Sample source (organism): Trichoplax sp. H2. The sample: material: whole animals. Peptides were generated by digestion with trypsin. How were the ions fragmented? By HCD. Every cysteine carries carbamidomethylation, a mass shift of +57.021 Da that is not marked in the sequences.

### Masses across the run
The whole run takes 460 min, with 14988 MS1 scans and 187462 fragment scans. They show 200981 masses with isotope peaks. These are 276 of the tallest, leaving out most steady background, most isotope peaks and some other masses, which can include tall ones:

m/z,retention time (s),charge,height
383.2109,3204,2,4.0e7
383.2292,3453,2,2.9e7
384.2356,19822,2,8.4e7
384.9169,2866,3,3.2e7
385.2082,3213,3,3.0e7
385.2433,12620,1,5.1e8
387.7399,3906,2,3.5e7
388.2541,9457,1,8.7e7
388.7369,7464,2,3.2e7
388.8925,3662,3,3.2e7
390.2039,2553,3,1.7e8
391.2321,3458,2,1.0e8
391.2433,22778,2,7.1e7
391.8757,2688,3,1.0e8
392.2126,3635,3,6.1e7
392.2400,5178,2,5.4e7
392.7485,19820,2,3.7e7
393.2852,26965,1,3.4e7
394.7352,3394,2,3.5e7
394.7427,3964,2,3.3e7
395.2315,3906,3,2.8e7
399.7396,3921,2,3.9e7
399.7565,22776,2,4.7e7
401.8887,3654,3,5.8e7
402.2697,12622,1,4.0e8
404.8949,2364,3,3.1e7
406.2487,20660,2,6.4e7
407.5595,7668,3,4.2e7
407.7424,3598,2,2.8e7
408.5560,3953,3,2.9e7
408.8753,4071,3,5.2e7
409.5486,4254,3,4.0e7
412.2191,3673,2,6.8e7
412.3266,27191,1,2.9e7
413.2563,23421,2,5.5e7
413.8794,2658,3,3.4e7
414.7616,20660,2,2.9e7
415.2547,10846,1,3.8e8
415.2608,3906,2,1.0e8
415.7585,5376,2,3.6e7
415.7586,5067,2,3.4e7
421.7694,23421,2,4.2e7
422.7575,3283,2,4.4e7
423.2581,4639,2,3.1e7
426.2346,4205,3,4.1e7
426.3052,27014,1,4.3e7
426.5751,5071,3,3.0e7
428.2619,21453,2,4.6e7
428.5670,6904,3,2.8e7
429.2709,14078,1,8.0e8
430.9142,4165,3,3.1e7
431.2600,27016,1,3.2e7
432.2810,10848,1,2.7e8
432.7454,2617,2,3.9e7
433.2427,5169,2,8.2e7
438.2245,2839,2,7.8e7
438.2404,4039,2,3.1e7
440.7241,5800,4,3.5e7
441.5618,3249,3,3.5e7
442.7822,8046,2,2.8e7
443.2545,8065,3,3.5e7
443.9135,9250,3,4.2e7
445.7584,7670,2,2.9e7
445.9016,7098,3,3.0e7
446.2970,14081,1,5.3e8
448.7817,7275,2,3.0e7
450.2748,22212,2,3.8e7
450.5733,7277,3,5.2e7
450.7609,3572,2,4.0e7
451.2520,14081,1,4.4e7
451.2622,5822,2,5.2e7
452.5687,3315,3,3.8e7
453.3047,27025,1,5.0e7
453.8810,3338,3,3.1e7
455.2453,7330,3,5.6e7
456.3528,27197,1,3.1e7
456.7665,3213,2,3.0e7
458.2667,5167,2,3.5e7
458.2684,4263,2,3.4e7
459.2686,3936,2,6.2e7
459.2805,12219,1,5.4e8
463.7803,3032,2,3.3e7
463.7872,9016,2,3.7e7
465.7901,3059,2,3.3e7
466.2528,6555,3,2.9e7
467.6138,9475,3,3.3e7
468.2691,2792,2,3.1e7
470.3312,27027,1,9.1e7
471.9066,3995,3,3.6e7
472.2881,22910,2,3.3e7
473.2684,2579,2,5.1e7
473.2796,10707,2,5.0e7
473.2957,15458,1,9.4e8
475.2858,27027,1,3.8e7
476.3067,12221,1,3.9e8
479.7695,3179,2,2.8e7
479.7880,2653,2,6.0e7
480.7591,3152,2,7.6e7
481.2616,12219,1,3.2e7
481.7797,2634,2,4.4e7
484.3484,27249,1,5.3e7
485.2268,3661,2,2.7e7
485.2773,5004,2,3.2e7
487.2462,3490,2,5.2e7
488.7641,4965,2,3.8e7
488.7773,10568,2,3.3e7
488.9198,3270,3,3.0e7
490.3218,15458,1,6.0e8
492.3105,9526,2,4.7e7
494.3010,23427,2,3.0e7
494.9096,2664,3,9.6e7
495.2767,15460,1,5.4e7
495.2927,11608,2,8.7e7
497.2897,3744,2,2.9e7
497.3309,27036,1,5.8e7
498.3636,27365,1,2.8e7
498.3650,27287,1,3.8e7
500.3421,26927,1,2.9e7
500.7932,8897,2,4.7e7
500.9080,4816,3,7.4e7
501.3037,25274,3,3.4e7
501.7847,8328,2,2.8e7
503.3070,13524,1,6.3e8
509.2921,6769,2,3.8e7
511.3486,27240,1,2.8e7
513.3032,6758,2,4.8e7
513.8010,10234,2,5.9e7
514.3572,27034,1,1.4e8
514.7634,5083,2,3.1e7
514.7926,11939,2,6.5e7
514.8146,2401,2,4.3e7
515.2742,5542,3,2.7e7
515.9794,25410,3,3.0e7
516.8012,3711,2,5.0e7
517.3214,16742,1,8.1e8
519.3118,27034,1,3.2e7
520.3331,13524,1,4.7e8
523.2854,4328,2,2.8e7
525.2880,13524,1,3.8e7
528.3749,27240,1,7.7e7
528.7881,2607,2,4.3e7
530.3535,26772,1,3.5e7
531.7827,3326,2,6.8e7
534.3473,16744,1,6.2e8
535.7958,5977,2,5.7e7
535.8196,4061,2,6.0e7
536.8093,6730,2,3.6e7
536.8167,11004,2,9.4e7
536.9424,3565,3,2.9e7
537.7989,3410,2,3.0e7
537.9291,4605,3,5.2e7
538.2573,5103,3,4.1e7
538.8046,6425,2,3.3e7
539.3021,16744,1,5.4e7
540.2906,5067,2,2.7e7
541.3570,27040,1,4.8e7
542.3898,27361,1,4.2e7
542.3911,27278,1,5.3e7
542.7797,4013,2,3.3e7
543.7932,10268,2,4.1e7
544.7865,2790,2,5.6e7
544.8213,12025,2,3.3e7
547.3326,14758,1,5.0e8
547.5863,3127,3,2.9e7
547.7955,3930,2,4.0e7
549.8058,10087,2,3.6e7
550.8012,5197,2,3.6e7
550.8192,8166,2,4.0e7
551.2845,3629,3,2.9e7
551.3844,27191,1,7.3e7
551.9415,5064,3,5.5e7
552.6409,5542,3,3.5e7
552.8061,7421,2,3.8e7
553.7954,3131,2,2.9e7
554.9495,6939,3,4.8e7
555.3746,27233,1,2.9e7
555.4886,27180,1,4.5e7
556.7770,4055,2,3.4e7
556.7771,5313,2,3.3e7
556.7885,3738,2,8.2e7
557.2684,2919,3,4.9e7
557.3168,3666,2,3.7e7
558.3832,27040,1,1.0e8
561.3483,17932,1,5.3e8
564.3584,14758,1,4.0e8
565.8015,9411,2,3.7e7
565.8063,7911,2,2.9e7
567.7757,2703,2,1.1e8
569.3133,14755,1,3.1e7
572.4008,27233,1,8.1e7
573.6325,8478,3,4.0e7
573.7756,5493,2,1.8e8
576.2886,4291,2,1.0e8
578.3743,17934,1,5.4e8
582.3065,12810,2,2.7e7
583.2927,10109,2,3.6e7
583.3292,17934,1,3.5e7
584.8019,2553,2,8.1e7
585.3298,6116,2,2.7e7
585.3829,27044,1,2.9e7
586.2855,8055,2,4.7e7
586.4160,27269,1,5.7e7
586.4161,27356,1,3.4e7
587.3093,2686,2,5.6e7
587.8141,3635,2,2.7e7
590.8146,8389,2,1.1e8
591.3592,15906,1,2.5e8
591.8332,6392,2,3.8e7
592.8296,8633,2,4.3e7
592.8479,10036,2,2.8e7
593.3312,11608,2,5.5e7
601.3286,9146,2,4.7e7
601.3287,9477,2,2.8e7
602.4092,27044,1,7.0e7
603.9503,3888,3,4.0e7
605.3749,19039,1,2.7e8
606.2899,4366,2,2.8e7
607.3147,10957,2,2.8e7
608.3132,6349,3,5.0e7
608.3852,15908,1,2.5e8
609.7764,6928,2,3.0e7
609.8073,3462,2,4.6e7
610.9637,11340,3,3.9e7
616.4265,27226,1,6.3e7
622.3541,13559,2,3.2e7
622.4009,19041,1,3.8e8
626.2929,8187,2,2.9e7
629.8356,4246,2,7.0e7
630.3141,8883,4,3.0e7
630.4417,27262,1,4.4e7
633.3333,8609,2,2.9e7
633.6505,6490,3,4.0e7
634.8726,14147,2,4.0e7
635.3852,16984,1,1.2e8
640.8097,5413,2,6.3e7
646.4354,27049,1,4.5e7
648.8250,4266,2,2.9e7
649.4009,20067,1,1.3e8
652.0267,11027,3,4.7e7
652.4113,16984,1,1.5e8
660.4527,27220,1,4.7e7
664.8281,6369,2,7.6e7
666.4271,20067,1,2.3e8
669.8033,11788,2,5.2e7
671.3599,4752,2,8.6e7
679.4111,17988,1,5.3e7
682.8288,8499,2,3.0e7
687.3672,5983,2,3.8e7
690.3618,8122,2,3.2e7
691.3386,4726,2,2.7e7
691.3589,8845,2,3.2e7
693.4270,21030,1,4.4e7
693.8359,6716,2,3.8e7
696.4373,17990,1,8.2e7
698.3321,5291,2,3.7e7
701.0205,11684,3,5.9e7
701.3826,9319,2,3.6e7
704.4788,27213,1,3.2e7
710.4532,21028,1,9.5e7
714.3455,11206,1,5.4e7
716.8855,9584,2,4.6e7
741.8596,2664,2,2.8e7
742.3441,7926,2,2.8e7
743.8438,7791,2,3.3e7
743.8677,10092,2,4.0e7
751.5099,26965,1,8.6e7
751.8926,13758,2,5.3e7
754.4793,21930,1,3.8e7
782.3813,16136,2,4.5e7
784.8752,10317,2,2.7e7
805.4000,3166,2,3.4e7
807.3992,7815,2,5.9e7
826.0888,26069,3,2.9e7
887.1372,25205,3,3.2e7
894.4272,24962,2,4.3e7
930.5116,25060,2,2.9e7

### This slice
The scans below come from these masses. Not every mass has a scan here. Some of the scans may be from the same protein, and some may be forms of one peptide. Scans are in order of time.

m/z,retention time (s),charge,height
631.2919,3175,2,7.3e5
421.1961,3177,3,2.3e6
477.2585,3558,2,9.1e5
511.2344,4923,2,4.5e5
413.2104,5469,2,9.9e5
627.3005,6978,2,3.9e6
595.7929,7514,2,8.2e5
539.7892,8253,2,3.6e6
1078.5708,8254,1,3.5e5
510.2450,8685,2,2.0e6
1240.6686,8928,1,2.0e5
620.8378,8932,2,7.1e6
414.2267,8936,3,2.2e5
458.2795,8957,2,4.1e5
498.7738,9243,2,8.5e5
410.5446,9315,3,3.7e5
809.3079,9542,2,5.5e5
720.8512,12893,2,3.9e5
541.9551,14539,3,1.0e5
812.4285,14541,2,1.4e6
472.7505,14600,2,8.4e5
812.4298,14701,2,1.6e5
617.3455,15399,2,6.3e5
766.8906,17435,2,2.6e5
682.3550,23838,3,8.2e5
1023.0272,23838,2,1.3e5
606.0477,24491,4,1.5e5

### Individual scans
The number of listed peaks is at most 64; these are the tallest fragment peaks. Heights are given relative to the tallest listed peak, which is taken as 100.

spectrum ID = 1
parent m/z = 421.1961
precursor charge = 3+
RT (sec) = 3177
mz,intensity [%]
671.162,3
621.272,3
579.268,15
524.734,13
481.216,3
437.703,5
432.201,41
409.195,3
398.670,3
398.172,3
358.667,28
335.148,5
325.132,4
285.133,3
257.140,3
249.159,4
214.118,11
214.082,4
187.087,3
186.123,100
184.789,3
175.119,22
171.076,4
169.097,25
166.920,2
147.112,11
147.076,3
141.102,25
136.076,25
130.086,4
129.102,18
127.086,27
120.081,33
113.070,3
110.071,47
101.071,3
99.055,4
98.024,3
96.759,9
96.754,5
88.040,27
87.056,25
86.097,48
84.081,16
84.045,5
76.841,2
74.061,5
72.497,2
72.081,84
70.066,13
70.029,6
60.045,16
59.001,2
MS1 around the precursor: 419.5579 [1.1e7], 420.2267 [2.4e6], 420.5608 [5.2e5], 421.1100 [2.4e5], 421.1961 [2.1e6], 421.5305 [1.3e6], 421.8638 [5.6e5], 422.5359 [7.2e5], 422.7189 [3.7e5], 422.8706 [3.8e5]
Putative IDs:
1. NVSSGTHFPCR (almost certain, 99%)
Source protein: Transmembrane 9 superfamily member (TRIADDRAFT_29152, B3S4P8, Trichoplax adhaerens)
Fragment annotation: [(175.119, "y1"), (335.148, "y2"), (432.201, "y3"), (579.268, "y4"), (358.667, "y5^2"), (409.195, "y6^2"), (437.703, "y7^2"), (481.216, "y8^2"), (524.734, "y9^2"), (214.118, "b2"), (87.056, "a1"), (186.123, "a2"), (257.140, "int. HF-28"), (285.133, "int. HF"), (60.045, "immonium S"), (70.066, "immonium P"), (72.081, "immonium V"), (74.061, "immonium T"), (110.071, "immonium H"), (120.081, "immonium F")]

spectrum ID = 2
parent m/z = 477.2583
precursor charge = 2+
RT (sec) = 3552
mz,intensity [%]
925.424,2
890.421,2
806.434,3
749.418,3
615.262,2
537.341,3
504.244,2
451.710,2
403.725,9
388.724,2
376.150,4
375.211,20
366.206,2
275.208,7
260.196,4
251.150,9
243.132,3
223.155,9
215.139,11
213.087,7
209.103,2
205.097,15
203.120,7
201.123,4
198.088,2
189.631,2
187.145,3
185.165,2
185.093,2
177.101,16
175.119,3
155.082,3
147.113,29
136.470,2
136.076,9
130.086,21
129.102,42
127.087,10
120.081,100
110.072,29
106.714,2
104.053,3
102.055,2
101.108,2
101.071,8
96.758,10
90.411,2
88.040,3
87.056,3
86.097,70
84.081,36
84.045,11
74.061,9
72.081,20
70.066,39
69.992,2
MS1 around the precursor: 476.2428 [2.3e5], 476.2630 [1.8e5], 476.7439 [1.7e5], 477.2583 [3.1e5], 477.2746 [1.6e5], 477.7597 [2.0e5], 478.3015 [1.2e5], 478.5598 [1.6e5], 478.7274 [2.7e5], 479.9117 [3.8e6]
Putative IDs:
1. FGPDYVKK (highly likely, 95%)
Source protein: Acetyl-coenzyme A synthetase (TRIADDRAFT_27464, B3S2N4, Trichoplax adhaerens)
Fragment annotation: [(147.113, "y1"), (275.208, "y2"), (537.341, "y4"), (749.418, "y6"), (375.211, "y6^2"), (806.434, "y7"), (403.725, "y7^2"), (205.097, "b2"), (129.102, "y1-18"), (130.086, "y1-17"), (366.206, "y6-18^2"), (177.101, "a2"), (127.087, "int. GP-28"), (155.082, "int. GP"), (185.093, "int. PD-28"), (213.087, "int. PD"), (376.150, "int. PDY"), (70.066, "immonium P"), (72.081, "immonium V"), (84.081, "immonium K-17"), (88.040, "immonium D"), (101.108, "immonium K"), (120.081, "immonium F"), (136.076, "immonium Y")]

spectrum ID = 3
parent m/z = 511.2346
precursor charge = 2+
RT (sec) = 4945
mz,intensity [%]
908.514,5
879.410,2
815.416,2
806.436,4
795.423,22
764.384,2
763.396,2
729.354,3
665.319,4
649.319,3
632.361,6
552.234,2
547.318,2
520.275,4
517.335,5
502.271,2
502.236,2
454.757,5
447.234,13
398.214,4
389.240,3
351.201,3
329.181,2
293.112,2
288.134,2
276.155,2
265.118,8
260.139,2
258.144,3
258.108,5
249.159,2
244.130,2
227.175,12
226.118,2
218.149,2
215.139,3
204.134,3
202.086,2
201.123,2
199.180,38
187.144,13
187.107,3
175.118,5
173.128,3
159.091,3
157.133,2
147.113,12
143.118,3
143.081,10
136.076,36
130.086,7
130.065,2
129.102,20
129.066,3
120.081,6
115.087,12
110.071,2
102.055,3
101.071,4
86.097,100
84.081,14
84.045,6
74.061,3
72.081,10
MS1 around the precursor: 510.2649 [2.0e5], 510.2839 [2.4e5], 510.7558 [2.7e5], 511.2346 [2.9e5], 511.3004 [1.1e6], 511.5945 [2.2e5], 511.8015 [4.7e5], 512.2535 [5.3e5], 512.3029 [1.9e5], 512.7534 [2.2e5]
Putative IDs:
1. YENTYFGK (almost certain, 98%)
Source protein: Acetyl-coenzyme A synthetase (TRIADDRAFT_27464, B3S2N4, Trichoplax adhaerens)
Fragment annotation: [(147.113, "y1"), (204.134, "y2"), (351.201, "y3"), (729.354, "y6"), (293.112, "b2"), (129.102, "y1-18"), (130.086, "y1-17"), (187.107, "y2-17"), (265.118, "a2"), (74.061, "immonium T"), (84.045, "immonium E-18"), (84.081, "immonium K-17"), (102.055, "immonium E"), (120.081, "immonium F"), (136.076, "immonium Y")]
Another precursor seems to contribute: AADVLM[Oxidation]EEK/2 at m/z 511.25, with b2 143.081, b3 258.108, y2 276.155, y4 552.234, y5 665.319, y6 764.384, y7 879.410

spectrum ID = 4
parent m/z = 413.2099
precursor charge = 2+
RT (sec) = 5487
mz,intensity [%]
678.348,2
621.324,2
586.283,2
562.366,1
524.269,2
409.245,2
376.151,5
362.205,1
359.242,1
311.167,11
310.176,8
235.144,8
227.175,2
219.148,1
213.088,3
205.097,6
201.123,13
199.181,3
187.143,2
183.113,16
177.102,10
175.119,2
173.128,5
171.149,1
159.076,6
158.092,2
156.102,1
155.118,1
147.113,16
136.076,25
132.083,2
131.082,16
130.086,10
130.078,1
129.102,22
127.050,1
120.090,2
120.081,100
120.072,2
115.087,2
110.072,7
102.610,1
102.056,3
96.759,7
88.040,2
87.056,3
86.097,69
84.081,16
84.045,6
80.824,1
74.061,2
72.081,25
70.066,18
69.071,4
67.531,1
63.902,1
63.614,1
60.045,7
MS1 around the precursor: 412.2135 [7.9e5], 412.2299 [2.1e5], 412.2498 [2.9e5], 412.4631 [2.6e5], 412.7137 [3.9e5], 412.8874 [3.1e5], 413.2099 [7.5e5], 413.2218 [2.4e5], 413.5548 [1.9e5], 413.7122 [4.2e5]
Compared with scan 2, this peptide measures about 128.10 Da lighter. The peaks in common include that scan's b2 and y1. Moved by the same mass, divided by the ion's charge: that scan's y4 to 409.245 (y3 here), y6 to 621.324 (y5 here), y6^2 to 311.167 (y5^2 here), y7 to 678.348 (y6 here).
Putative IDs:
1. FGPDYVK (almost certain, 98%)
Source protein: Acetyl-coenzyme A synthetase (TRIADDRAFT_27464, B3S2N4, Trichoplax adhaerens)
Fragment annotation: [(147.113, "y1"), (409.245, "y3"), (524.269, "y4"), (621.324, "y5"), (311.167, "y5^2"), (678.348, "y6"), (205.097, "b2"), (129.102, "y1-18"), (130.086, "y1-17"), (177.102, "a2"), (213.088, "int. PD"), (376.151, "int. PDY"), (70.066, "immonium P"), (72.081, "immonium V"), (84.081, "immonium K-17"), (88.040, "immonium D"), (120.081, "immonium F"), (136.076, "immonium Y")]

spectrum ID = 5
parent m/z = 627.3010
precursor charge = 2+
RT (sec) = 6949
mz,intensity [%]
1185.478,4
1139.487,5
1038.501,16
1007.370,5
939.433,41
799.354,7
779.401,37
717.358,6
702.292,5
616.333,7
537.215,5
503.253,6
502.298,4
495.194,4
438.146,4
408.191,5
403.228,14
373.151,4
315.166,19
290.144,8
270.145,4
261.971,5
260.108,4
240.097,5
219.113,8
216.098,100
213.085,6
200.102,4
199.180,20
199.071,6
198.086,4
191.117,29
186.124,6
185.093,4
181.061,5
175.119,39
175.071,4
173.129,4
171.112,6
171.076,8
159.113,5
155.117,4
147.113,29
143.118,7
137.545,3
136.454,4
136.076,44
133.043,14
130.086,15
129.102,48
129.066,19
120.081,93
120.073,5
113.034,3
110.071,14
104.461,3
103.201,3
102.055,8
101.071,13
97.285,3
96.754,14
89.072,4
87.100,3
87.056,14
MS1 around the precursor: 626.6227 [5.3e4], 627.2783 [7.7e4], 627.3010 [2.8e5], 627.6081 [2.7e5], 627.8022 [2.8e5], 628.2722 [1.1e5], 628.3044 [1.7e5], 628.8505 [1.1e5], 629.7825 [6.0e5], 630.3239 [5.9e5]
Putative IDs:
1. TNVCYNVIDR (almost certain, 99%)
Source protein: Acetyl-coenzyme A synthetase (TRIADDRAFT_27464, B3S2N4, Trichoplax adhaerens)
Fragment annotation: [(175.119, "y1"), (290.144, "y2"), (403.228, "y3"), (502.298, "y4"), (779.401, "y6"), (939.433, "y7"), (1038.501, "y8"), (216.098, "b2"), (315.166, "b3"), (198.086, "b2-18"), (199.071, "b2-17"), (438.146, "int. CYN"), (537.215, "int. NVCY"), (87.056, "immonium N"), (133.043, "immonium C(cam)"), (136.076, "immonium Y")]

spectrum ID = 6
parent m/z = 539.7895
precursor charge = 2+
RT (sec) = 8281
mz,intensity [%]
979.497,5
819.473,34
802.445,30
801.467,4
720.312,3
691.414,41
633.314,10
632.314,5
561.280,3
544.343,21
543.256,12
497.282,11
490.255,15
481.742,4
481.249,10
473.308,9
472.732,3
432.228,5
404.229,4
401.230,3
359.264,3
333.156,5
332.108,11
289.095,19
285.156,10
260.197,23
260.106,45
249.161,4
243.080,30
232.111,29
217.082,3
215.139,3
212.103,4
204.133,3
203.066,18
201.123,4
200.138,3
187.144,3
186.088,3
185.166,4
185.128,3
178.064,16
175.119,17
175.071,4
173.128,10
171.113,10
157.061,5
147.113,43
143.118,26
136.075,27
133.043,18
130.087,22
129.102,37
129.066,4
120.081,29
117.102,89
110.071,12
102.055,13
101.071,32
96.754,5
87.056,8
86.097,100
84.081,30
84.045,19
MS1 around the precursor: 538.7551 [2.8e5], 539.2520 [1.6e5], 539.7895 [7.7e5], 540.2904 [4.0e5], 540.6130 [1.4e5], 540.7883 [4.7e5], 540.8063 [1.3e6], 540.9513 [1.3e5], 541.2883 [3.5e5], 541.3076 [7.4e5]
Putative IDs:
1. VCQFANVLK (almost certain, 99%)
Source protein: Acetyl-coenzyme A synthetase (TRIADDRAFT_27464, B3S2N4, Trichoplax adhaerens)
Fragment annotation: [(147.113, "y1"), (260.197, "y2"), (359.264, "y3"), (473.308, "y4"), (544.343, "y5"), (691.414, "y6"), (819.473, "y7"), (979.497, "y8"), (490.255, "y8^2"), (260.106, "b2"), (720.312, "b6"), (129.102, "y1-18"), (130.087, "y1-17"), (802.445, "y7-17"), (481.742, "y8-17^2"), (232.111, "a2"), (186.088, "int. AN"), (285.156, "int. ANV"), (289.095, "int. CQ"), (333.156, "int. FAN"), (84.045, "immonium Q-17"), (84.081, "immonium K-17"), (86.097, "immonium L/I"), (87.056, "immonium N"), (101.071, "immonium Q"), (120.081, "immonium F"), (133.043, "immonium C(cam)")]

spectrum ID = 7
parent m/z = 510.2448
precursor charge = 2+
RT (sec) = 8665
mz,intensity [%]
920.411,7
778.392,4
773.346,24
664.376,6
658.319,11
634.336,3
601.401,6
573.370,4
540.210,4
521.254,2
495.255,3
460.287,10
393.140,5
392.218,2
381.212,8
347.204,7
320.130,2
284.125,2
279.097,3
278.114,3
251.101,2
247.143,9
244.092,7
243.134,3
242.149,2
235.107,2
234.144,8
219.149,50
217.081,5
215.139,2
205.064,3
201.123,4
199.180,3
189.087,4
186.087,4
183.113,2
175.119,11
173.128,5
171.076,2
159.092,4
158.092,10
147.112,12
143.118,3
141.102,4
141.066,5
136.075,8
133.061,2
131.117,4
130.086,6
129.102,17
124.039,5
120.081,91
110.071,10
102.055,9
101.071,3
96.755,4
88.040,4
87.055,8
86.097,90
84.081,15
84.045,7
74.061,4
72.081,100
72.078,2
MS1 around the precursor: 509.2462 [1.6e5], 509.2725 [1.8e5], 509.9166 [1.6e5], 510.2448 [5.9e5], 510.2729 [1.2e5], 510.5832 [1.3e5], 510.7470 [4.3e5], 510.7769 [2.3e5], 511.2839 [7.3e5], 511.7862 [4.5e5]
Putative IDs:
1. VFDYNFSK (almost certain, 99%)
Source protein: Acetyl-coenzyme A synthetase (TRIADDRAFT_27464, B3S2N4, Trichoplax adhaerens)
Fragment annotation: [(147.112, "y1"), (234.144, "y2"), (381.212, "y3"), (495.255, "y4"), (658.319, "y5"), (773.346, "y6"), (920.411, "y7"), (247.143, "b2"), (129.102, "y1-18"), (130.086, "y1-17"), (219.149, "a2"), (235.107, "int. FS"), (251.101, "int. DY-28"), (278.114, "int. YN"), (279.097, "int. DY"), (393.140, "int. DYN"), (540.210, "int. FDYN"), (72.081, "immonium V"), (84.081, "immonium K-17"), (87.055, "immonium N"), (88.040, "immonium D"), (120.081, "immonium F"), (136.075, "immonium Y")]

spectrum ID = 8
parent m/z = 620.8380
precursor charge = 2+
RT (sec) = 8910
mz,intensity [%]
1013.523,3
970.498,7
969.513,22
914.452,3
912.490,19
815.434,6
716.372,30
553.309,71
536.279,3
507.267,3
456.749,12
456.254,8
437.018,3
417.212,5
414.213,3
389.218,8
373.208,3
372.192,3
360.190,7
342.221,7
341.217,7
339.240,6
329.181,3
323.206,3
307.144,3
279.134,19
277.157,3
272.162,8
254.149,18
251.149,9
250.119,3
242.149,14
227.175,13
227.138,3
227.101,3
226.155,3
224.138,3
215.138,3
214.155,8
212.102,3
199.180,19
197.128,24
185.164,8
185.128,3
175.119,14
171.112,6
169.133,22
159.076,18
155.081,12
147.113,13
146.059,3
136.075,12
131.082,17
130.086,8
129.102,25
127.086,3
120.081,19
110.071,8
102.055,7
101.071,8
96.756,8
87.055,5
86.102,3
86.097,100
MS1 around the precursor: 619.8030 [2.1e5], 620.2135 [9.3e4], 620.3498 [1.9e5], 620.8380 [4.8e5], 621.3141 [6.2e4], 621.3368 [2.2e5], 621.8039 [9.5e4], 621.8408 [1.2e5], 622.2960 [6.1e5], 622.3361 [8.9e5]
Putative IDs:
1. SALGPVYPPSPR (almost certain, 99%)
Source protein: Acetyl-coenzyme A synthetase (TRIADDRAFT_27464, B3S2N4, Trichoplax adhaerens)
Fragment annotation: [(175.119, "y1"), (456.254, "y4"), (553.309, "y5"), (716.372, "y6"), (815.434, "y7"), (912.490, "y8"), (456.749, "y8^2"), (159.076, "b2"), (272.162, "b3"), (329.181, "b4"), (969.513, "b10"), (536.279, "y5-17"), (254.149, "b3-18"), (131.082, "a2"), (127.086, "int. GP-28"), (155.081, "int. GP"), (169.133, "int. PV-28"), (171.112, "int. LG"), (185.128, "int. AL"), (197.128, "int. PV"), (242.149, "int. ALG"), (360.190, "int. PVY"), (417.212, "int. GPVY"), (86.097, "immonium L/I"), (136.075, "immonium Y")]

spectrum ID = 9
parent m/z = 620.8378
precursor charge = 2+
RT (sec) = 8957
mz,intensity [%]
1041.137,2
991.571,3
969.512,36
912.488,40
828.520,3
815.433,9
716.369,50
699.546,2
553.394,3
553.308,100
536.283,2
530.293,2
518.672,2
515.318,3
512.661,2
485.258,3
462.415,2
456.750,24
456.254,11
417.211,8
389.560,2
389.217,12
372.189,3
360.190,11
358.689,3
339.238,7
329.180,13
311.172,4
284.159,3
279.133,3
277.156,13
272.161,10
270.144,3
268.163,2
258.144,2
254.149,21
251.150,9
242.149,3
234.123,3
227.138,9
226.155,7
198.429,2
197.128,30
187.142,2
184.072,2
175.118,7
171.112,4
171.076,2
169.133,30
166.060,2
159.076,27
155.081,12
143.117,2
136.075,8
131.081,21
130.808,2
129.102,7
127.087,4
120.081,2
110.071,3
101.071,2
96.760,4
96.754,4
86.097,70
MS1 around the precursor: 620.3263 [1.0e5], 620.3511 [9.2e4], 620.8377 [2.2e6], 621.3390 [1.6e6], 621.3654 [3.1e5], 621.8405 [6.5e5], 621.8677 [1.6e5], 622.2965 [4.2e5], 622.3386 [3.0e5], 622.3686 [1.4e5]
Same precursor as scan 8. Recurring here: scan 8's b10, y1, y4, y5, y6, y7, y8 and y8^2.
Putative IDs:
1. SALGPVYPPSPR (almost certain, 99%)
Source protein: Acetyl-coenzyme A synthetase (TRIADDRAFT_27464, B3S2N4, Trichoplax adhaerens)
Fragment annotation: [(175.118, "y1"), (456.254, "y4"), (553.308, "y5"), (716.369, "y6"), (358.689, "y6^2"), (815.433, "y7"), (912.488, "y8"), (456.750, "y8^2"), (485.258, "y9^2"), (159.076, "b2"), (272.161, "b3"), (329.180, "b4"), (969.512, "b10"), (536.283, "y5-17"), (254.149, "b3-18"), (311.172, "b4-18"), (131.081, "a2"), (127.087, "int. GP-28"), (143.117, "int. LG-28"), (155.081, "int. GP"), (169.133, "int. PV-28"), (171.112, "int. LG"), (197.128, "int. PV"), (242.149, "int. ALG"), (268.163, "int. LGP"), (360.190, "int. PVY"), (417.211, "int. GPVY"), (86.097, "immonium L/I"), (136.075, "immonium Y")]

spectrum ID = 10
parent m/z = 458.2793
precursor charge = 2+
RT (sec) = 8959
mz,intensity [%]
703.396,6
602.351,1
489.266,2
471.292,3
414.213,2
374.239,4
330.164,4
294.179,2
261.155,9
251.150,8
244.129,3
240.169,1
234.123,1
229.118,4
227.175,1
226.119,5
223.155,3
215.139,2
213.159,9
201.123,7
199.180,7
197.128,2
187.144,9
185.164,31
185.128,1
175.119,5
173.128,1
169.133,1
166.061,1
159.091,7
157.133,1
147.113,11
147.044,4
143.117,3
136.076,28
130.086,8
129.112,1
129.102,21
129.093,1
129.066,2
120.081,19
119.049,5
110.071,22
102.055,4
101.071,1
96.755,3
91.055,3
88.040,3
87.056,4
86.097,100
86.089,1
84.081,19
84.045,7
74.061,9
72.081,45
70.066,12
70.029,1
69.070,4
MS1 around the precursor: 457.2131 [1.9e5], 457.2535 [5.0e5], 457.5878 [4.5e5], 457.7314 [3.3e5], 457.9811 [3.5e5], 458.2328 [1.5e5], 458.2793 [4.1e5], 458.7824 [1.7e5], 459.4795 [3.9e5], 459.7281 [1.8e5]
Putative IDs:
1. VLTLDLNK (almost certain, 99%)
Source protein: RecF/RecN/SMC N-terminal domain-containing protein (TRIADDRAFT_25083, B3RXV5, Trichoplax adhaerens)
Fragment annotation: [(147.113, "y1"), (261.155, "y2"), (374.239, "y3"), (489.266, "y4"), (602.351, "y5"), (703.396, "y6"), (213.159, "b2"), (129.102, "y1-18"), (130.086, "y1-17"), (244.129, "y2-17"), (185.164, "a2"), (187.144, "int. LT-28"), (197.128, "int. LT-18"), (201.123, "int. LD-28"), (215.139, "int. LT"), (229.118, "int. LD"), (330.164, "int. TLD"), (72.081, "immonium V"), (74.061, "immonium T"), (84.081, "immonium K-17"), (86.097, "immonium L/I"), (87.056, "immonium N"), (88.040, "immonium D")]

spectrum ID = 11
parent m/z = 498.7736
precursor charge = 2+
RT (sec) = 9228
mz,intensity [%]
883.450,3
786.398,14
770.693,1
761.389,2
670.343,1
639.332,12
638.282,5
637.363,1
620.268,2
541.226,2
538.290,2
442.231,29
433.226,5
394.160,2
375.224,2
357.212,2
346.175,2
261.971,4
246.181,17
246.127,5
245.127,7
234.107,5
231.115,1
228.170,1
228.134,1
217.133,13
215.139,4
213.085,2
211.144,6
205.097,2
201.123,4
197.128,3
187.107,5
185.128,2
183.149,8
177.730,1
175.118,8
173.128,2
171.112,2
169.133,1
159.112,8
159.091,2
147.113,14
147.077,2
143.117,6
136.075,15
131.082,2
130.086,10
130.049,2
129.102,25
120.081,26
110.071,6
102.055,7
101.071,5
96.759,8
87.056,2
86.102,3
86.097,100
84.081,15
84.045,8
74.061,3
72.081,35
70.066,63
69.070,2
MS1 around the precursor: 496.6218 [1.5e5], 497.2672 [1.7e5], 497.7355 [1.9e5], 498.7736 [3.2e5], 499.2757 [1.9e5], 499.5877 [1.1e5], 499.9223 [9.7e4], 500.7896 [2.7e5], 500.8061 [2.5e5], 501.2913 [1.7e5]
Putative IDs:
1. IPFTYEVK (almost certain, 99%)
Source protein: Transmembrane 9 superfamily member (TRIADDRAFT_29152, B3S4P8, Trichoplax adhaerens)
Fragment annotation: [(147.113, "y1"), (246.181, "y2"), (375.224, "y3"), (538.290, "y4"), (639.332, "y5"), (786.398, "y6"), (883.450, "y7"), (442.231, "y7^2"), (211.144, "b2"), (129.102, "y1-18"), (130.086, "y1-17"), (228.170, "y2-18"), (357.212, "y3-18"), (433.226, "y7-18^2"), (183.149, "a2"), (217.133, "int. PF-28"), (245.127, "int. PF"), (346.175, "int. PFT"), (394.160, "int. TYE"), (541.226, "int. FTYE"), (638.282, "int. PFTYE"), (70.066, "immonium P"), (72.081, "immonium V"), (74.061, "immonium T"), (84.045, "immonium E-18"), (84.081, "immonium K-17"), (86.097, "immonium L/I"), (102.055, "immonium E"), (120.081, "immonium F"), (136.075, "immonium Y")]

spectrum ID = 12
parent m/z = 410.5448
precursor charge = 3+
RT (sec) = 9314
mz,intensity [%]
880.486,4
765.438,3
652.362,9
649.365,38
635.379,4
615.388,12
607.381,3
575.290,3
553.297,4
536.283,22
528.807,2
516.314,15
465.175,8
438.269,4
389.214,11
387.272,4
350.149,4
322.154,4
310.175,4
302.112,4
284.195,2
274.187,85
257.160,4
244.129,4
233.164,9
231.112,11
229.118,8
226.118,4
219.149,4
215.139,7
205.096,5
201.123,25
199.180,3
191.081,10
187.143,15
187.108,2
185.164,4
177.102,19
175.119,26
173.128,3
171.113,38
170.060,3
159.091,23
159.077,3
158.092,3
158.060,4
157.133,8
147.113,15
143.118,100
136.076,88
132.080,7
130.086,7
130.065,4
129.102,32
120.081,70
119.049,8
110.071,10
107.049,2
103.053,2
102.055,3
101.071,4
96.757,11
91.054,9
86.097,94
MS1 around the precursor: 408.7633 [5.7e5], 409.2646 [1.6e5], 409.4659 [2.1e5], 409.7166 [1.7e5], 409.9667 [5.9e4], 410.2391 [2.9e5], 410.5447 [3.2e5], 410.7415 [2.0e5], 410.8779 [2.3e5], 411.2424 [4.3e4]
Putative IDs:
1. YWDIVDKYK (almost certain, 99%)
Source protein: Acetyl-coenzyme A synthetase (TRIADDRAFT_27464, B3S2N4, Trichoplax adhaerens)
Fragment annotation: [(147.113, "y1"), (310.175, "y2"), (438.269, "y3"), (553.297, "y4"), (652.362, "y5"), (350.149, "b2"), (465.175, "b3"), (129.102, "y1-18"), (130.086, "y1-17"), (322.154, "a2"), (86.097, "immonium L/I"), (136.076, "immonium Y"), (159.091, "immonium W")]

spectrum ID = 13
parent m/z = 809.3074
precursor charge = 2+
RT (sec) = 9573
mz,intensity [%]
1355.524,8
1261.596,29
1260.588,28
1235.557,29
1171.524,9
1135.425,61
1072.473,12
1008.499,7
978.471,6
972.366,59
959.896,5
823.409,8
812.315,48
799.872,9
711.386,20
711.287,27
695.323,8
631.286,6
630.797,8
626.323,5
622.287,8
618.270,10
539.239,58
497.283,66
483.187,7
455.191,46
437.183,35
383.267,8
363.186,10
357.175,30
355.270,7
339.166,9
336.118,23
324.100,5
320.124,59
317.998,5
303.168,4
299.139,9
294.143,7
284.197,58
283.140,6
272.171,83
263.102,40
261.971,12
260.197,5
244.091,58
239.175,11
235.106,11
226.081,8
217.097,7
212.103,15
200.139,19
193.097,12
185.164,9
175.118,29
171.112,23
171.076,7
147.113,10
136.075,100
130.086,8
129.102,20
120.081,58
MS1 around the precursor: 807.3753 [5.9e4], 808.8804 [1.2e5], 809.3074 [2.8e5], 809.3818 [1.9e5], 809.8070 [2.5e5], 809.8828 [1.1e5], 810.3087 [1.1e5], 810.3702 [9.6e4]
Putative IDs:
1. FDGYYCTGDGCFR (almost certain, 99%)
Source protein: Acetyl-coenzyme A synthetase (TRIADDRAFT_27464, B3S2N4, Trichoplax adhaerens)
Fragment annotation: [(175.118, "y1"), (539.239, "y4"), (711.287, "y6"), (972.366, "y8"), (1135.425, "y9"), (1355.524, "y11"), (263.102, "b2"), (320.124, "b3"), (483.187, "b4"), (235.106, "a2"), (455.191, "a4"), (336.118, "int. DGY"), (120.081, "immonium F"), (136.075, "immonium Y")]

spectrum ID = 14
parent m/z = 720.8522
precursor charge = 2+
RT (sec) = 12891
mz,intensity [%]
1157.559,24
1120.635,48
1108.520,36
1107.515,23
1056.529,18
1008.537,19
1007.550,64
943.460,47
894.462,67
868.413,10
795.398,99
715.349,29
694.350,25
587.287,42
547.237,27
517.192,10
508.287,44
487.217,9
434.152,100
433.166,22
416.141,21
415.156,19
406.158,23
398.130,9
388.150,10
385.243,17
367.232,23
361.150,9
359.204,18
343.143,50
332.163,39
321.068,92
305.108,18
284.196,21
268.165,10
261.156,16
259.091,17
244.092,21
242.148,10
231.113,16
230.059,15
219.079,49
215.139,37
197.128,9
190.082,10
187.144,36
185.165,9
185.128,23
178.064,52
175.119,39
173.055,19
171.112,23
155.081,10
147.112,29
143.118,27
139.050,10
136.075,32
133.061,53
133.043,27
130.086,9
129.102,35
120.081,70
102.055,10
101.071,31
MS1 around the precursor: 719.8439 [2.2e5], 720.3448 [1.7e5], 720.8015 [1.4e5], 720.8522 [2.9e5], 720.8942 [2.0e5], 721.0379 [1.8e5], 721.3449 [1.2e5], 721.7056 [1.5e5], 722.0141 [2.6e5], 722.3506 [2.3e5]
Putative IDs:
1. CCLLVTADGLYR (almost certain, 99%)
Source protein: Acetyl-coenzyme A synthetase (TRIADDRAFT_27464, B3S2N4, Trichoplax adhaerens)
Fragment annotation: [(175.119, "y1"), (508.287, "y4"), (694.350, "y6"), (795.398, "y7"), (894.462, "y8"), (1007.550, "y9"), (1120.635, "y10"), (321.068, "b2"), (434.152, "b3"), (547.237, "b4"), (416.141, "b3-18"), (133.043, "a1"), (406.158, "a3"), (244.092, "int. ADG"), (385.243, "int. LVTA"), (136.075, "immonium Y")]

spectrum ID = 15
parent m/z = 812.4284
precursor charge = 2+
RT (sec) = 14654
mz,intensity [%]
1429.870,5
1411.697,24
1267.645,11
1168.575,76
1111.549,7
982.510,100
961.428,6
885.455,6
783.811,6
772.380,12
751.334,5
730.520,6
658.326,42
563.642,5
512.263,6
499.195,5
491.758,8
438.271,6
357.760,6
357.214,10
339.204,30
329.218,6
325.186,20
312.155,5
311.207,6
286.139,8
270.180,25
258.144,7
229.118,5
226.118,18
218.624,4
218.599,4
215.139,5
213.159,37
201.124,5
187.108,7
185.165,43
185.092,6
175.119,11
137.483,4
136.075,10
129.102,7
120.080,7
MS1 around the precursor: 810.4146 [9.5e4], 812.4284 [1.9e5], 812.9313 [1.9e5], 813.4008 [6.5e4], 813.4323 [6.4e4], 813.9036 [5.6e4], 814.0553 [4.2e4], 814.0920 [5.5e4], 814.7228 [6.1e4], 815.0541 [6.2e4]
Putative IDs:
1. VLGSVGEPLNPEAWR (almost certain, 99%)
Source protein: Acetyl-coenzyme A synthetase (TRIADDRAFT_27464, B3S2N4, Trichoplax adhaerens)
Fragment annotation: [(175.119, "y1"), (658.326, "y5"), (772.380, "y6"), (885.455, "y7"), (982.510, "y8"), (491.758, "y8^2"), (1111.549, "y9"), (1168.575, "y10"), (1267.645, "y11"), (1411.697, "y13"), (213.159, "b2"), (270.180, "b3"), (357.214, "b4"), (339.204, "b4-18"), (438.271, "b5-18"), (185.165, "a2"), (329.218, "a4"), (187.108, "int. SV"), (258.144, "int. LGS"), (286.139, "int. VGE"), (325.186, "int. PLN")]

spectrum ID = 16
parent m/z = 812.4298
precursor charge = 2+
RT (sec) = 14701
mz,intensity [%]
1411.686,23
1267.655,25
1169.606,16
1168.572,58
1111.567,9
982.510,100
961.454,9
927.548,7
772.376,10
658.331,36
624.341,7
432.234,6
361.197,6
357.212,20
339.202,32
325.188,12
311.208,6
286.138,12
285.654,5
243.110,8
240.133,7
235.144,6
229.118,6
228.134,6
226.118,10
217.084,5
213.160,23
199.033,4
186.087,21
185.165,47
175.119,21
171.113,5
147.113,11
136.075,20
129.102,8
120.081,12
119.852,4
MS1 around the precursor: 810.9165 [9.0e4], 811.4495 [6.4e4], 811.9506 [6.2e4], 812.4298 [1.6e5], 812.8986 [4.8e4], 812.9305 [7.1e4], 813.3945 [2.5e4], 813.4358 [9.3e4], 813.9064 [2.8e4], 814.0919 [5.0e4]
Same precursor as scan 15. Shared peaks include scan 15's b2, b4, y1, y5, y6, y8, y10 and y13.
Putative IDs:
1. VLGSVGEPLNPEAWR (almost certain, 99%)
Source protein: Acetyl-coenzyme A synthetase (TRIADDRAFT_27464, B3S2N4, Trichoplax adhaerens)
Fragment annotation: [(175.119, "y1"), (361.197, "y2"), (432.234, "y3"), (658.331, "y5"), (772.376, "y6"), (982.510, "y8"), (1168.572, "y10"), (1411.686, "y13"), (213.160, "b2"), (357.212, "b4"), (339.202, "b4-18"), (185.165, "a2"), (171.113, "int. LG"), (228.134, "int. LN"), (286.138, "int. VGE"), (325.188, "int. PLN")]

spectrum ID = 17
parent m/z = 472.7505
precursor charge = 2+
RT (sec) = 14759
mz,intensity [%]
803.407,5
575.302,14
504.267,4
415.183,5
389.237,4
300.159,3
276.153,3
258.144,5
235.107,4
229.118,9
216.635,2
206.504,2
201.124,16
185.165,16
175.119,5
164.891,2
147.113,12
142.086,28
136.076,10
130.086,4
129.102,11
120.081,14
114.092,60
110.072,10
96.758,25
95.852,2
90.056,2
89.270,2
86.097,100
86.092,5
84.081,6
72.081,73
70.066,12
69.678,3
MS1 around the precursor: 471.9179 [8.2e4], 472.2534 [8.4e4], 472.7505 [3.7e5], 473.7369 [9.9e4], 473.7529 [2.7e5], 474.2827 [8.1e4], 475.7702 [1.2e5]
Putative IDs:
1. [Acetyl]-VDIADIEK (almost certain, 99%)
Source protein: Acetyl-coenzyme A synthetase (TRIADDRAFT_27464, B3S2N4, Trichoplax adhaerens)
Fragment annotation: [(147.113, "y1"), (276.153, "y2"), (389.237, "y3"), (504.267, "y4"), (575.302, "y5"), (803.407, "y7"), (142.086, "b1"), (129.102, "y1-18"), (130.086, "y1-17"), (258.144, "y2-18"), (114.092, "a1"), (229.118, "a2"), (415.183, "int. DIAD"), (72.081, "immonium V"), (84.081, "immonium K-17"), (86.097, "immonium L/I")]

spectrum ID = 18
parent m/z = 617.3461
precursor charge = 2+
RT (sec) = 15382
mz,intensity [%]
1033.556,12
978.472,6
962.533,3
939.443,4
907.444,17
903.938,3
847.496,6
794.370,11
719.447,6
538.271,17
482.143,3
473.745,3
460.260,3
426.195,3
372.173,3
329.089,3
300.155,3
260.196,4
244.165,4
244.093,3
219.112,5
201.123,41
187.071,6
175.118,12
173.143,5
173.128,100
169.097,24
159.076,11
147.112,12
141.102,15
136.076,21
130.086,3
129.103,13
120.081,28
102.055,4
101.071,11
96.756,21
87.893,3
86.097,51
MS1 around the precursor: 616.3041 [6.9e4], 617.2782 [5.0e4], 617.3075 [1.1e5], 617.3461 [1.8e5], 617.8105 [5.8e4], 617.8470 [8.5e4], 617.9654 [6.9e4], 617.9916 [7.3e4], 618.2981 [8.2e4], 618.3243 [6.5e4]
Putative IDs:
1. SIADQAFQILK (almost certain, 99%)
Source protein: Acetyl-coenzyme A synthetase (TRIADDRAFT_27464, B3S2N4, Trichoplax adhaerens)
Fragment annotation: [(147.112, "y1"), (260.196, "y2"), (719.447, "y6"), (847.496, "y7"), (962.533, "y8"), (1033.556, "y9"), (201.123, "b2"), (129.103, "y1-18"), (130.086, "y1-17"), (173.128, "a2"), (244.165, "a3"), (159.076, "int. AD-28"), (187.071, "int. AD"), (219.112, "int. AF"), (244.093, "int. DQ"), (300.155, "int. IAD"), (86.097, "immonium L/I"), (101.071, "immonium Q"), (120.081, "immonium F")]

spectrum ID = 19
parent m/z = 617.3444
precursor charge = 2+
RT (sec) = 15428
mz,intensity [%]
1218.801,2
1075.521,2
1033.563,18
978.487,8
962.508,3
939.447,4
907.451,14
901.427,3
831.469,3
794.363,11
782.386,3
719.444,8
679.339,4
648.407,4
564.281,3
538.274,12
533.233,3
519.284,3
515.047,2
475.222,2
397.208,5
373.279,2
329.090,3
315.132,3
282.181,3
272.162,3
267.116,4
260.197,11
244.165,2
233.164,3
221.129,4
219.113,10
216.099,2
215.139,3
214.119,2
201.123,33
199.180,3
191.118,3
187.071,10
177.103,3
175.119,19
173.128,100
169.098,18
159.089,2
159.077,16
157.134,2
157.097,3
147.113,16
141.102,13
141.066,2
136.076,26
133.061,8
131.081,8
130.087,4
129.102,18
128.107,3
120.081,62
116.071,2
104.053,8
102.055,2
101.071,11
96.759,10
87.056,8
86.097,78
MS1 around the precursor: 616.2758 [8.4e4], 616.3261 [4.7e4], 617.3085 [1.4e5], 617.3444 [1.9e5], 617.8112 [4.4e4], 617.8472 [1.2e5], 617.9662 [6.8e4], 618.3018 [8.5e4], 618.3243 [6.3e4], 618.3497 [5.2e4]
Same precursor as scan 18. Recurring here: that scan's b2, y1, y2, y6 and y9.
Putative IDs:
1. SIADQAFQILK (almost certain, 99%)
Source protein: Acetyl-coenzyme A synthetase (TRIADDRAFT_27464, B3S2N4, Trichoplax adhaerens)
Fragment annotation: [(147.113, "y1"), (260.197, "y2"), (373.279, "y3"), (648.407, "y5"), (719.444, "y6"), (1033.563, "y9"), (201.123, "b2"), (272.162, "b3"), (129.102, "y1-18"), (130.087, "y1-17"), (173.128, "a2"), (244.165, "a3"), (159.077, "int. AD-28"), (187.071, "int. AD"), (191.118, "int. AF-28"), (219.113, "int. AF"), (315.132, "int. ADQ"), (86.097, "immonium L/I"), (101.071, "immonium Q"), (120.081, "immonium F")]

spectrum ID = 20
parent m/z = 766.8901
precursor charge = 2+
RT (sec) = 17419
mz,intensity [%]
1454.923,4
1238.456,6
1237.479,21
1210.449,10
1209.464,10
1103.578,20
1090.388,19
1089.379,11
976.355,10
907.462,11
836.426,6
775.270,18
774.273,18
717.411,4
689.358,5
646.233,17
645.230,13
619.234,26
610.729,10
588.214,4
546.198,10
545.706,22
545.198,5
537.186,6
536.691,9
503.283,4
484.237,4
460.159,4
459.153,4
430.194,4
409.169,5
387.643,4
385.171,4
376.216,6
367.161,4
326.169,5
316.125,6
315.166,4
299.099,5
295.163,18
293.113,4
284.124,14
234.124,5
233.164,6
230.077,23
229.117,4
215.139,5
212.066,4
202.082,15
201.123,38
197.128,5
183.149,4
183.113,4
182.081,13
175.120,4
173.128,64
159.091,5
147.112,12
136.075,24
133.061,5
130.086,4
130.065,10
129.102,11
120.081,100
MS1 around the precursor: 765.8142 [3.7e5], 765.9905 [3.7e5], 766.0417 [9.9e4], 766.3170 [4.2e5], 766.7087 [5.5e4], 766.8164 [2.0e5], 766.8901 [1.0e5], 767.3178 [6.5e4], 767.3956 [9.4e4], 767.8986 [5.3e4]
Putative IDs:
1. SINDPVAFWGDIAK (almost certain, 99%)
Source protein: Acetyl-coenzyme A synthetase (TRIADDRAFT_27464, B3S2N4, Trichoplax adhaerens)
Fragment annotation: [(147.112, "y1"), (503.283, "y5"), (689.358, "y6"), (836.426, "y7"), (907.462, "y8"), (1103.578, "y10"), (201.123, "b2"), (315.166, "b3"), (430.194, "b4"), (129.102, "y1-18"), (130.086, "y1-17"), (183.113, "b2-18"), (173.128, "a2"), (120.081, "immonium F"), (159.091, "immonium W")]

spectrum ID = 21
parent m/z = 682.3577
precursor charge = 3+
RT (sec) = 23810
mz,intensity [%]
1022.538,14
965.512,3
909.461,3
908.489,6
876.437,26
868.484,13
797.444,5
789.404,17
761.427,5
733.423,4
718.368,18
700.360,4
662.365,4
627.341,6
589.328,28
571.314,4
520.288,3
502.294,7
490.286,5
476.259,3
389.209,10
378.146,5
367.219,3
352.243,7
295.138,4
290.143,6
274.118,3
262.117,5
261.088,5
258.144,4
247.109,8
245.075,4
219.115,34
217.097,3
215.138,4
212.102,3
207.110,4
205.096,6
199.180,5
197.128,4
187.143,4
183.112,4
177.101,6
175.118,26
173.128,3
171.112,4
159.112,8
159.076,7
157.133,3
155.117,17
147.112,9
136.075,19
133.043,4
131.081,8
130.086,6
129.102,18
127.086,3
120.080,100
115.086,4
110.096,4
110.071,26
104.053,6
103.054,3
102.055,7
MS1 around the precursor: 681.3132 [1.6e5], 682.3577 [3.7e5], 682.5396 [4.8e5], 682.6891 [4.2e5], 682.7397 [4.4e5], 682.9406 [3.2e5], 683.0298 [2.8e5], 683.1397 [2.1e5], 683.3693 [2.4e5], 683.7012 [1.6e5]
Putative IDs:
1. IGAPHSVVFGGFSAESLVDR (highly likely, 90%)
Source protein: Acetyl-coenzyme A synthetase (TRIADDRAFT_27464, B3S2N4, Trichoplax adhaerens)
Fragment annotation: [(175.118, "y1"), (290.143, "y2"), (389.209, "y3"), (502.294, "y4"), (589.328, "y5"), (718.368, "y6"), (789.404, "y7"), (876.437, "y8"), (171.112, "b2"), (476.259, "b5"), (662.365, "b7"), (761.427, "b8"), (908.489, "b9"), (965.512, "b10"), (1022.538, "b11"), (571.314, "y5-18"), (700.360, "y6-18"), (131.081, "int. SA-28"), (159.076, "int. SA"), (177.101, "int. FG-28"), (205.096, "int. FG"), (262.117, "int. FGG"), (520.288, "int. PHSVV"), (102.055, "immonium E"), (110.071, "immonium H"), (120.080, "immonium F")]

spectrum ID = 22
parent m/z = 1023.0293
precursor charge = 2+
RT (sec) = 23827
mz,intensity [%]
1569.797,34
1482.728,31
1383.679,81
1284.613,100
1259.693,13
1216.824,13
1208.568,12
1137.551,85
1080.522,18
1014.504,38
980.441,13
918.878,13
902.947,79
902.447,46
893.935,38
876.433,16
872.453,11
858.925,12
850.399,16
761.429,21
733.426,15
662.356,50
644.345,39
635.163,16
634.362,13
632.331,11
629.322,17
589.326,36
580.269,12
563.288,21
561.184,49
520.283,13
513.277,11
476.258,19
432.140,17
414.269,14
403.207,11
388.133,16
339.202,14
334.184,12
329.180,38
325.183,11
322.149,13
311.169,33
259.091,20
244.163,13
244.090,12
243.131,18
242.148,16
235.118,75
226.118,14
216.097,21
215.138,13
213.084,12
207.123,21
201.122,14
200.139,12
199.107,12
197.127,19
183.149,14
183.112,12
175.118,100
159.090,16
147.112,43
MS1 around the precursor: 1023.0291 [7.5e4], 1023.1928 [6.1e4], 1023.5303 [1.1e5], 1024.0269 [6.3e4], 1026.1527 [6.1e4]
Same neutral mass as scan 21, in a different charge state and at about the same time. Shared peaks include that scan's b5, b7, b8, y1, y5 and y8.
Putative IDs:
1. IGAPHSVVFGGFSAESLVDR (almost certain, 99%)
Source protein: Acetyl-coenzyme A synthetase (TRIADDRAFT_27464, B3S2N4, Trichoplax adhaerens)
Fragment annotation: [(175.118, "y1"), (589.326, "y5"), (876.433, "y8"), (1080.522, "y10"), (1137.551, "y11"), (1284.613, "y12"), (1383.679, "y13"), (902.447, "y17^2"), (242.148, "b3"), (339.202, "b4"), (476.258, "b5"), (563.288, "b6"), (662.356, "b7"), (761.429, "b8"), (893.935, "y17-17^2"), (644.345, "b7-18"), (634.362, "a7"), (733.426, "a8"), (1014.504, "precursor-17^2"), (183.112, "int. SL-18"), (201.122, "int. SL"), (207.123, "int. PH-28"), (226.118, "int. GAP"), (235.118, "int. PH"), (322.149, "int. PHS"), (520.283, "int. PHSVV"), (902.947, "y17^2 M+1")]

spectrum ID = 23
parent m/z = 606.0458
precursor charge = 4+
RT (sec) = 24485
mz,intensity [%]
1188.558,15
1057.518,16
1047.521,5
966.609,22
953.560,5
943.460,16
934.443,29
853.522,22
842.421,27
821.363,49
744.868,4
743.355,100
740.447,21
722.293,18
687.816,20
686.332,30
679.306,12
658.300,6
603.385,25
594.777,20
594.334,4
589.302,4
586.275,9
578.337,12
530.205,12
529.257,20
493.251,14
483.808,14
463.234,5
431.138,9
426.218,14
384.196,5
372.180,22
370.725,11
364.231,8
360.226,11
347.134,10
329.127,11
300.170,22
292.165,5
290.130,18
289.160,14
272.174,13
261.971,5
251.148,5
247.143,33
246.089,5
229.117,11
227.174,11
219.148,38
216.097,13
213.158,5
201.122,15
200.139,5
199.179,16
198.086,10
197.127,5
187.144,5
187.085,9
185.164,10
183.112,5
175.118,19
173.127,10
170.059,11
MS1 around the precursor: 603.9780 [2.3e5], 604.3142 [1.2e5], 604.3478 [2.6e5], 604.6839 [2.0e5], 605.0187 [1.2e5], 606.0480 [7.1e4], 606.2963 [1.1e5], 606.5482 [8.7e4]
Putative IDs:
1. YKDGEEVILWMNTVGPYHNR (almost certain, 99%)
Source protein: Transmembrane 9 superfamily member (TRIADDRAFT_29152, B3S4P8, Trichoplax adhaerens)
Fragment annotation: [(175.118, "y1"), (289.160, "y2"), (426.218, "y3"), (686.332, "y5"), (743.355, "y6"), (372.180, "y6^2"), (842.421, "y7"), (943.460, "y8"), (1057.518, "y9"), (529.257, "y9^2"), (1188.558, "y10"), (594.777, "y10^2"), (687.816, "y11^2"), (292.165, "b2"), (722.293, "b6"), (821.363, "b7"), (934.443, "b8"), (1047.521, "b9"), (463.234, "y8-18^2"), (679.306, "y11-17^2"), (173.127, "int. TV-28"), (183.112, "int. TV-18"), (185.164, "int. VI-28"), (198.086, "int. NT-18"), (199.179, "int. IL-28"), (201.122, "int. TV"), (213.158, "int. VI"), (216.097, "int. NT"), (227.174, "int. IL"), (229.117, "int. EV"), (246.089, "int. MN"), (272.174, "int. LW-28"), (300.170, "int. LW"), (329.127, "int. MNT-18"), (347.134, "int. MNT"), (431.138, "int. DGEE")]

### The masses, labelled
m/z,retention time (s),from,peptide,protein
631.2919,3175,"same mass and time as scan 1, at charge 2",NVSSGTHFPCR,Transmembrane 9 superfamily member (B3S4P8)
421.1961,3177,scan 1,NVSSGTHFPCR,Transmembrane 9 superfamily member (B3S4P8)
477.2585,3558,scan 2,FGPDYVKK,Acetyl-coenzyme A synthetase (B3S2N4)
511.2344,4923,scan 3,YENTYFGK,Acetyl-coenzyme A synthetase (B3S2N4)
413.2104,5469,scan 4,FGPDYVK,Acetyl-coenzyme A synthetase (B3S2N4)
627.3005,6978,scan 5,TNVCYNVIDR,Acetyl-coenzyme A synthetase (B3S2N4)
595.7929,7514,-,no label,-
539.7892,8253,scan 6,VCQFANVLK,Acetyl-coenzyme A synthetase (B3S2N4)
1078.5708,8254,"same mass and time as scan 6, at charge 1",VCQFANVLK,Acetyl-coenzyme A synthetase (B3S2N4)
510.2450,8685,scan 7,VFDYNFSK,Acetyl-coenzyme A synthetase (B3S2N4)
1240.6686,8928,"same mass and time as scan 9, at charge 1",SALGPVYPPSPR,Acetyl-coenzyme A synthetase (B3S2N4)
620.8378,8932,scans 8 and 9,SALGPVYPPSPR,Acetyl-coenzyme A synthetase (B3S2N4)
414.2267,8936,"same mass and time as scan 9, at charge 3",SALGPVYPPSPR,Acetyl-coenzyme A synthetase (B3S2N4)
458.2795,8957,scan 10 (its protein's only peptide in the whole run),VLTLDLNK,RecF/RecN/SMC N-terminal domain-containing protein (B3RXV5) (rests on one peptide)
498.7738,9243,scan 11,IPFTYEVK,Transmembrane 9 superfamily member (B3S4P8)
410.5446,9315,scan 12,YWDIVDKYK,Acetyl-coenzyme A synthetase (B3S2N4)
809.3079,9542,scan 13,FDGYYCTGDGCFR,Acetyl-coenzyme A synthetase (B3S2N4)
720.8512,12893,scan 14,CCLLVTADGLYR,Acetyl-coenzyme A synthetase (B3S2N4)
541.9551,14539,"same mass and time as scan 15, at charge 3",VLGSVGEPLNPEAWR,Acetyl-coenzyme A synthetase (B3S2N4)
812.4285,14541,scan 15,VLGSVGEPLNPEAWR,Acetyl-coenzyme A synthetase (B3S2N4)
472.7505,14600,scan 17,[Acetyl]-VDIADIEK,Acetyl-coenzyme A synthetase (B3S2N4)
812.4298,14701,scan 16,VLGSVGEPLNPEAWR,Acetyl-coenzyme A synthetase (B3S2N4)
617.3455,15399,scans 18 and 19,SIADQAFQILK,Acetyl-coenzyme A synthetase (B3S2N4)
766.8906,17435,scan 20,SINDPVAFWGDIAK,Acetyl-coenzyme A synthetase (B3S2N4)
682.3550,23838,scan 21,IGAPHSVVFGGFSAESLVDR,Acetyl-coenzyme A synthetase (B3S2N4)
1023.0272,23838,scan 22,IGAPHSVVFGGFSAESLVDR,Acetyl-coenzyme A synthetase (B3S2N4)
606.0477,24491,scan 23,YKDGEEVILWMNTVGPYHNR,Transmembrane 9 superfamily member (B3S4P8)

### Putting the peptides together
- Scans 1, 11 and 23: 3 peptides of Transmembrane 9 superfamily member (TRIADDRAFT_29152, B3S4P8, Trichoplax adhaerens). These scans cover residues 28-47, 182-189 and 412-422 of its 582 residues.
- Scans 2, 3, 4, 5, 6, 7, 8, 9, 12, 13, 14, 15, 16, 17, 18, 19, 20, 21 and 22: 15 peptides of Acetyl-coenzyme A synthetase (TRIADDRAFT_27464, B3S2N4, Trichoplax adhaerens). These scans cover residues 2-21, 41-54, 66-73, 88-97, 131-139, 169-188, 194-205, 214-224, 373-381, 398-405, 413-427 and 515-535 of its 680 residues.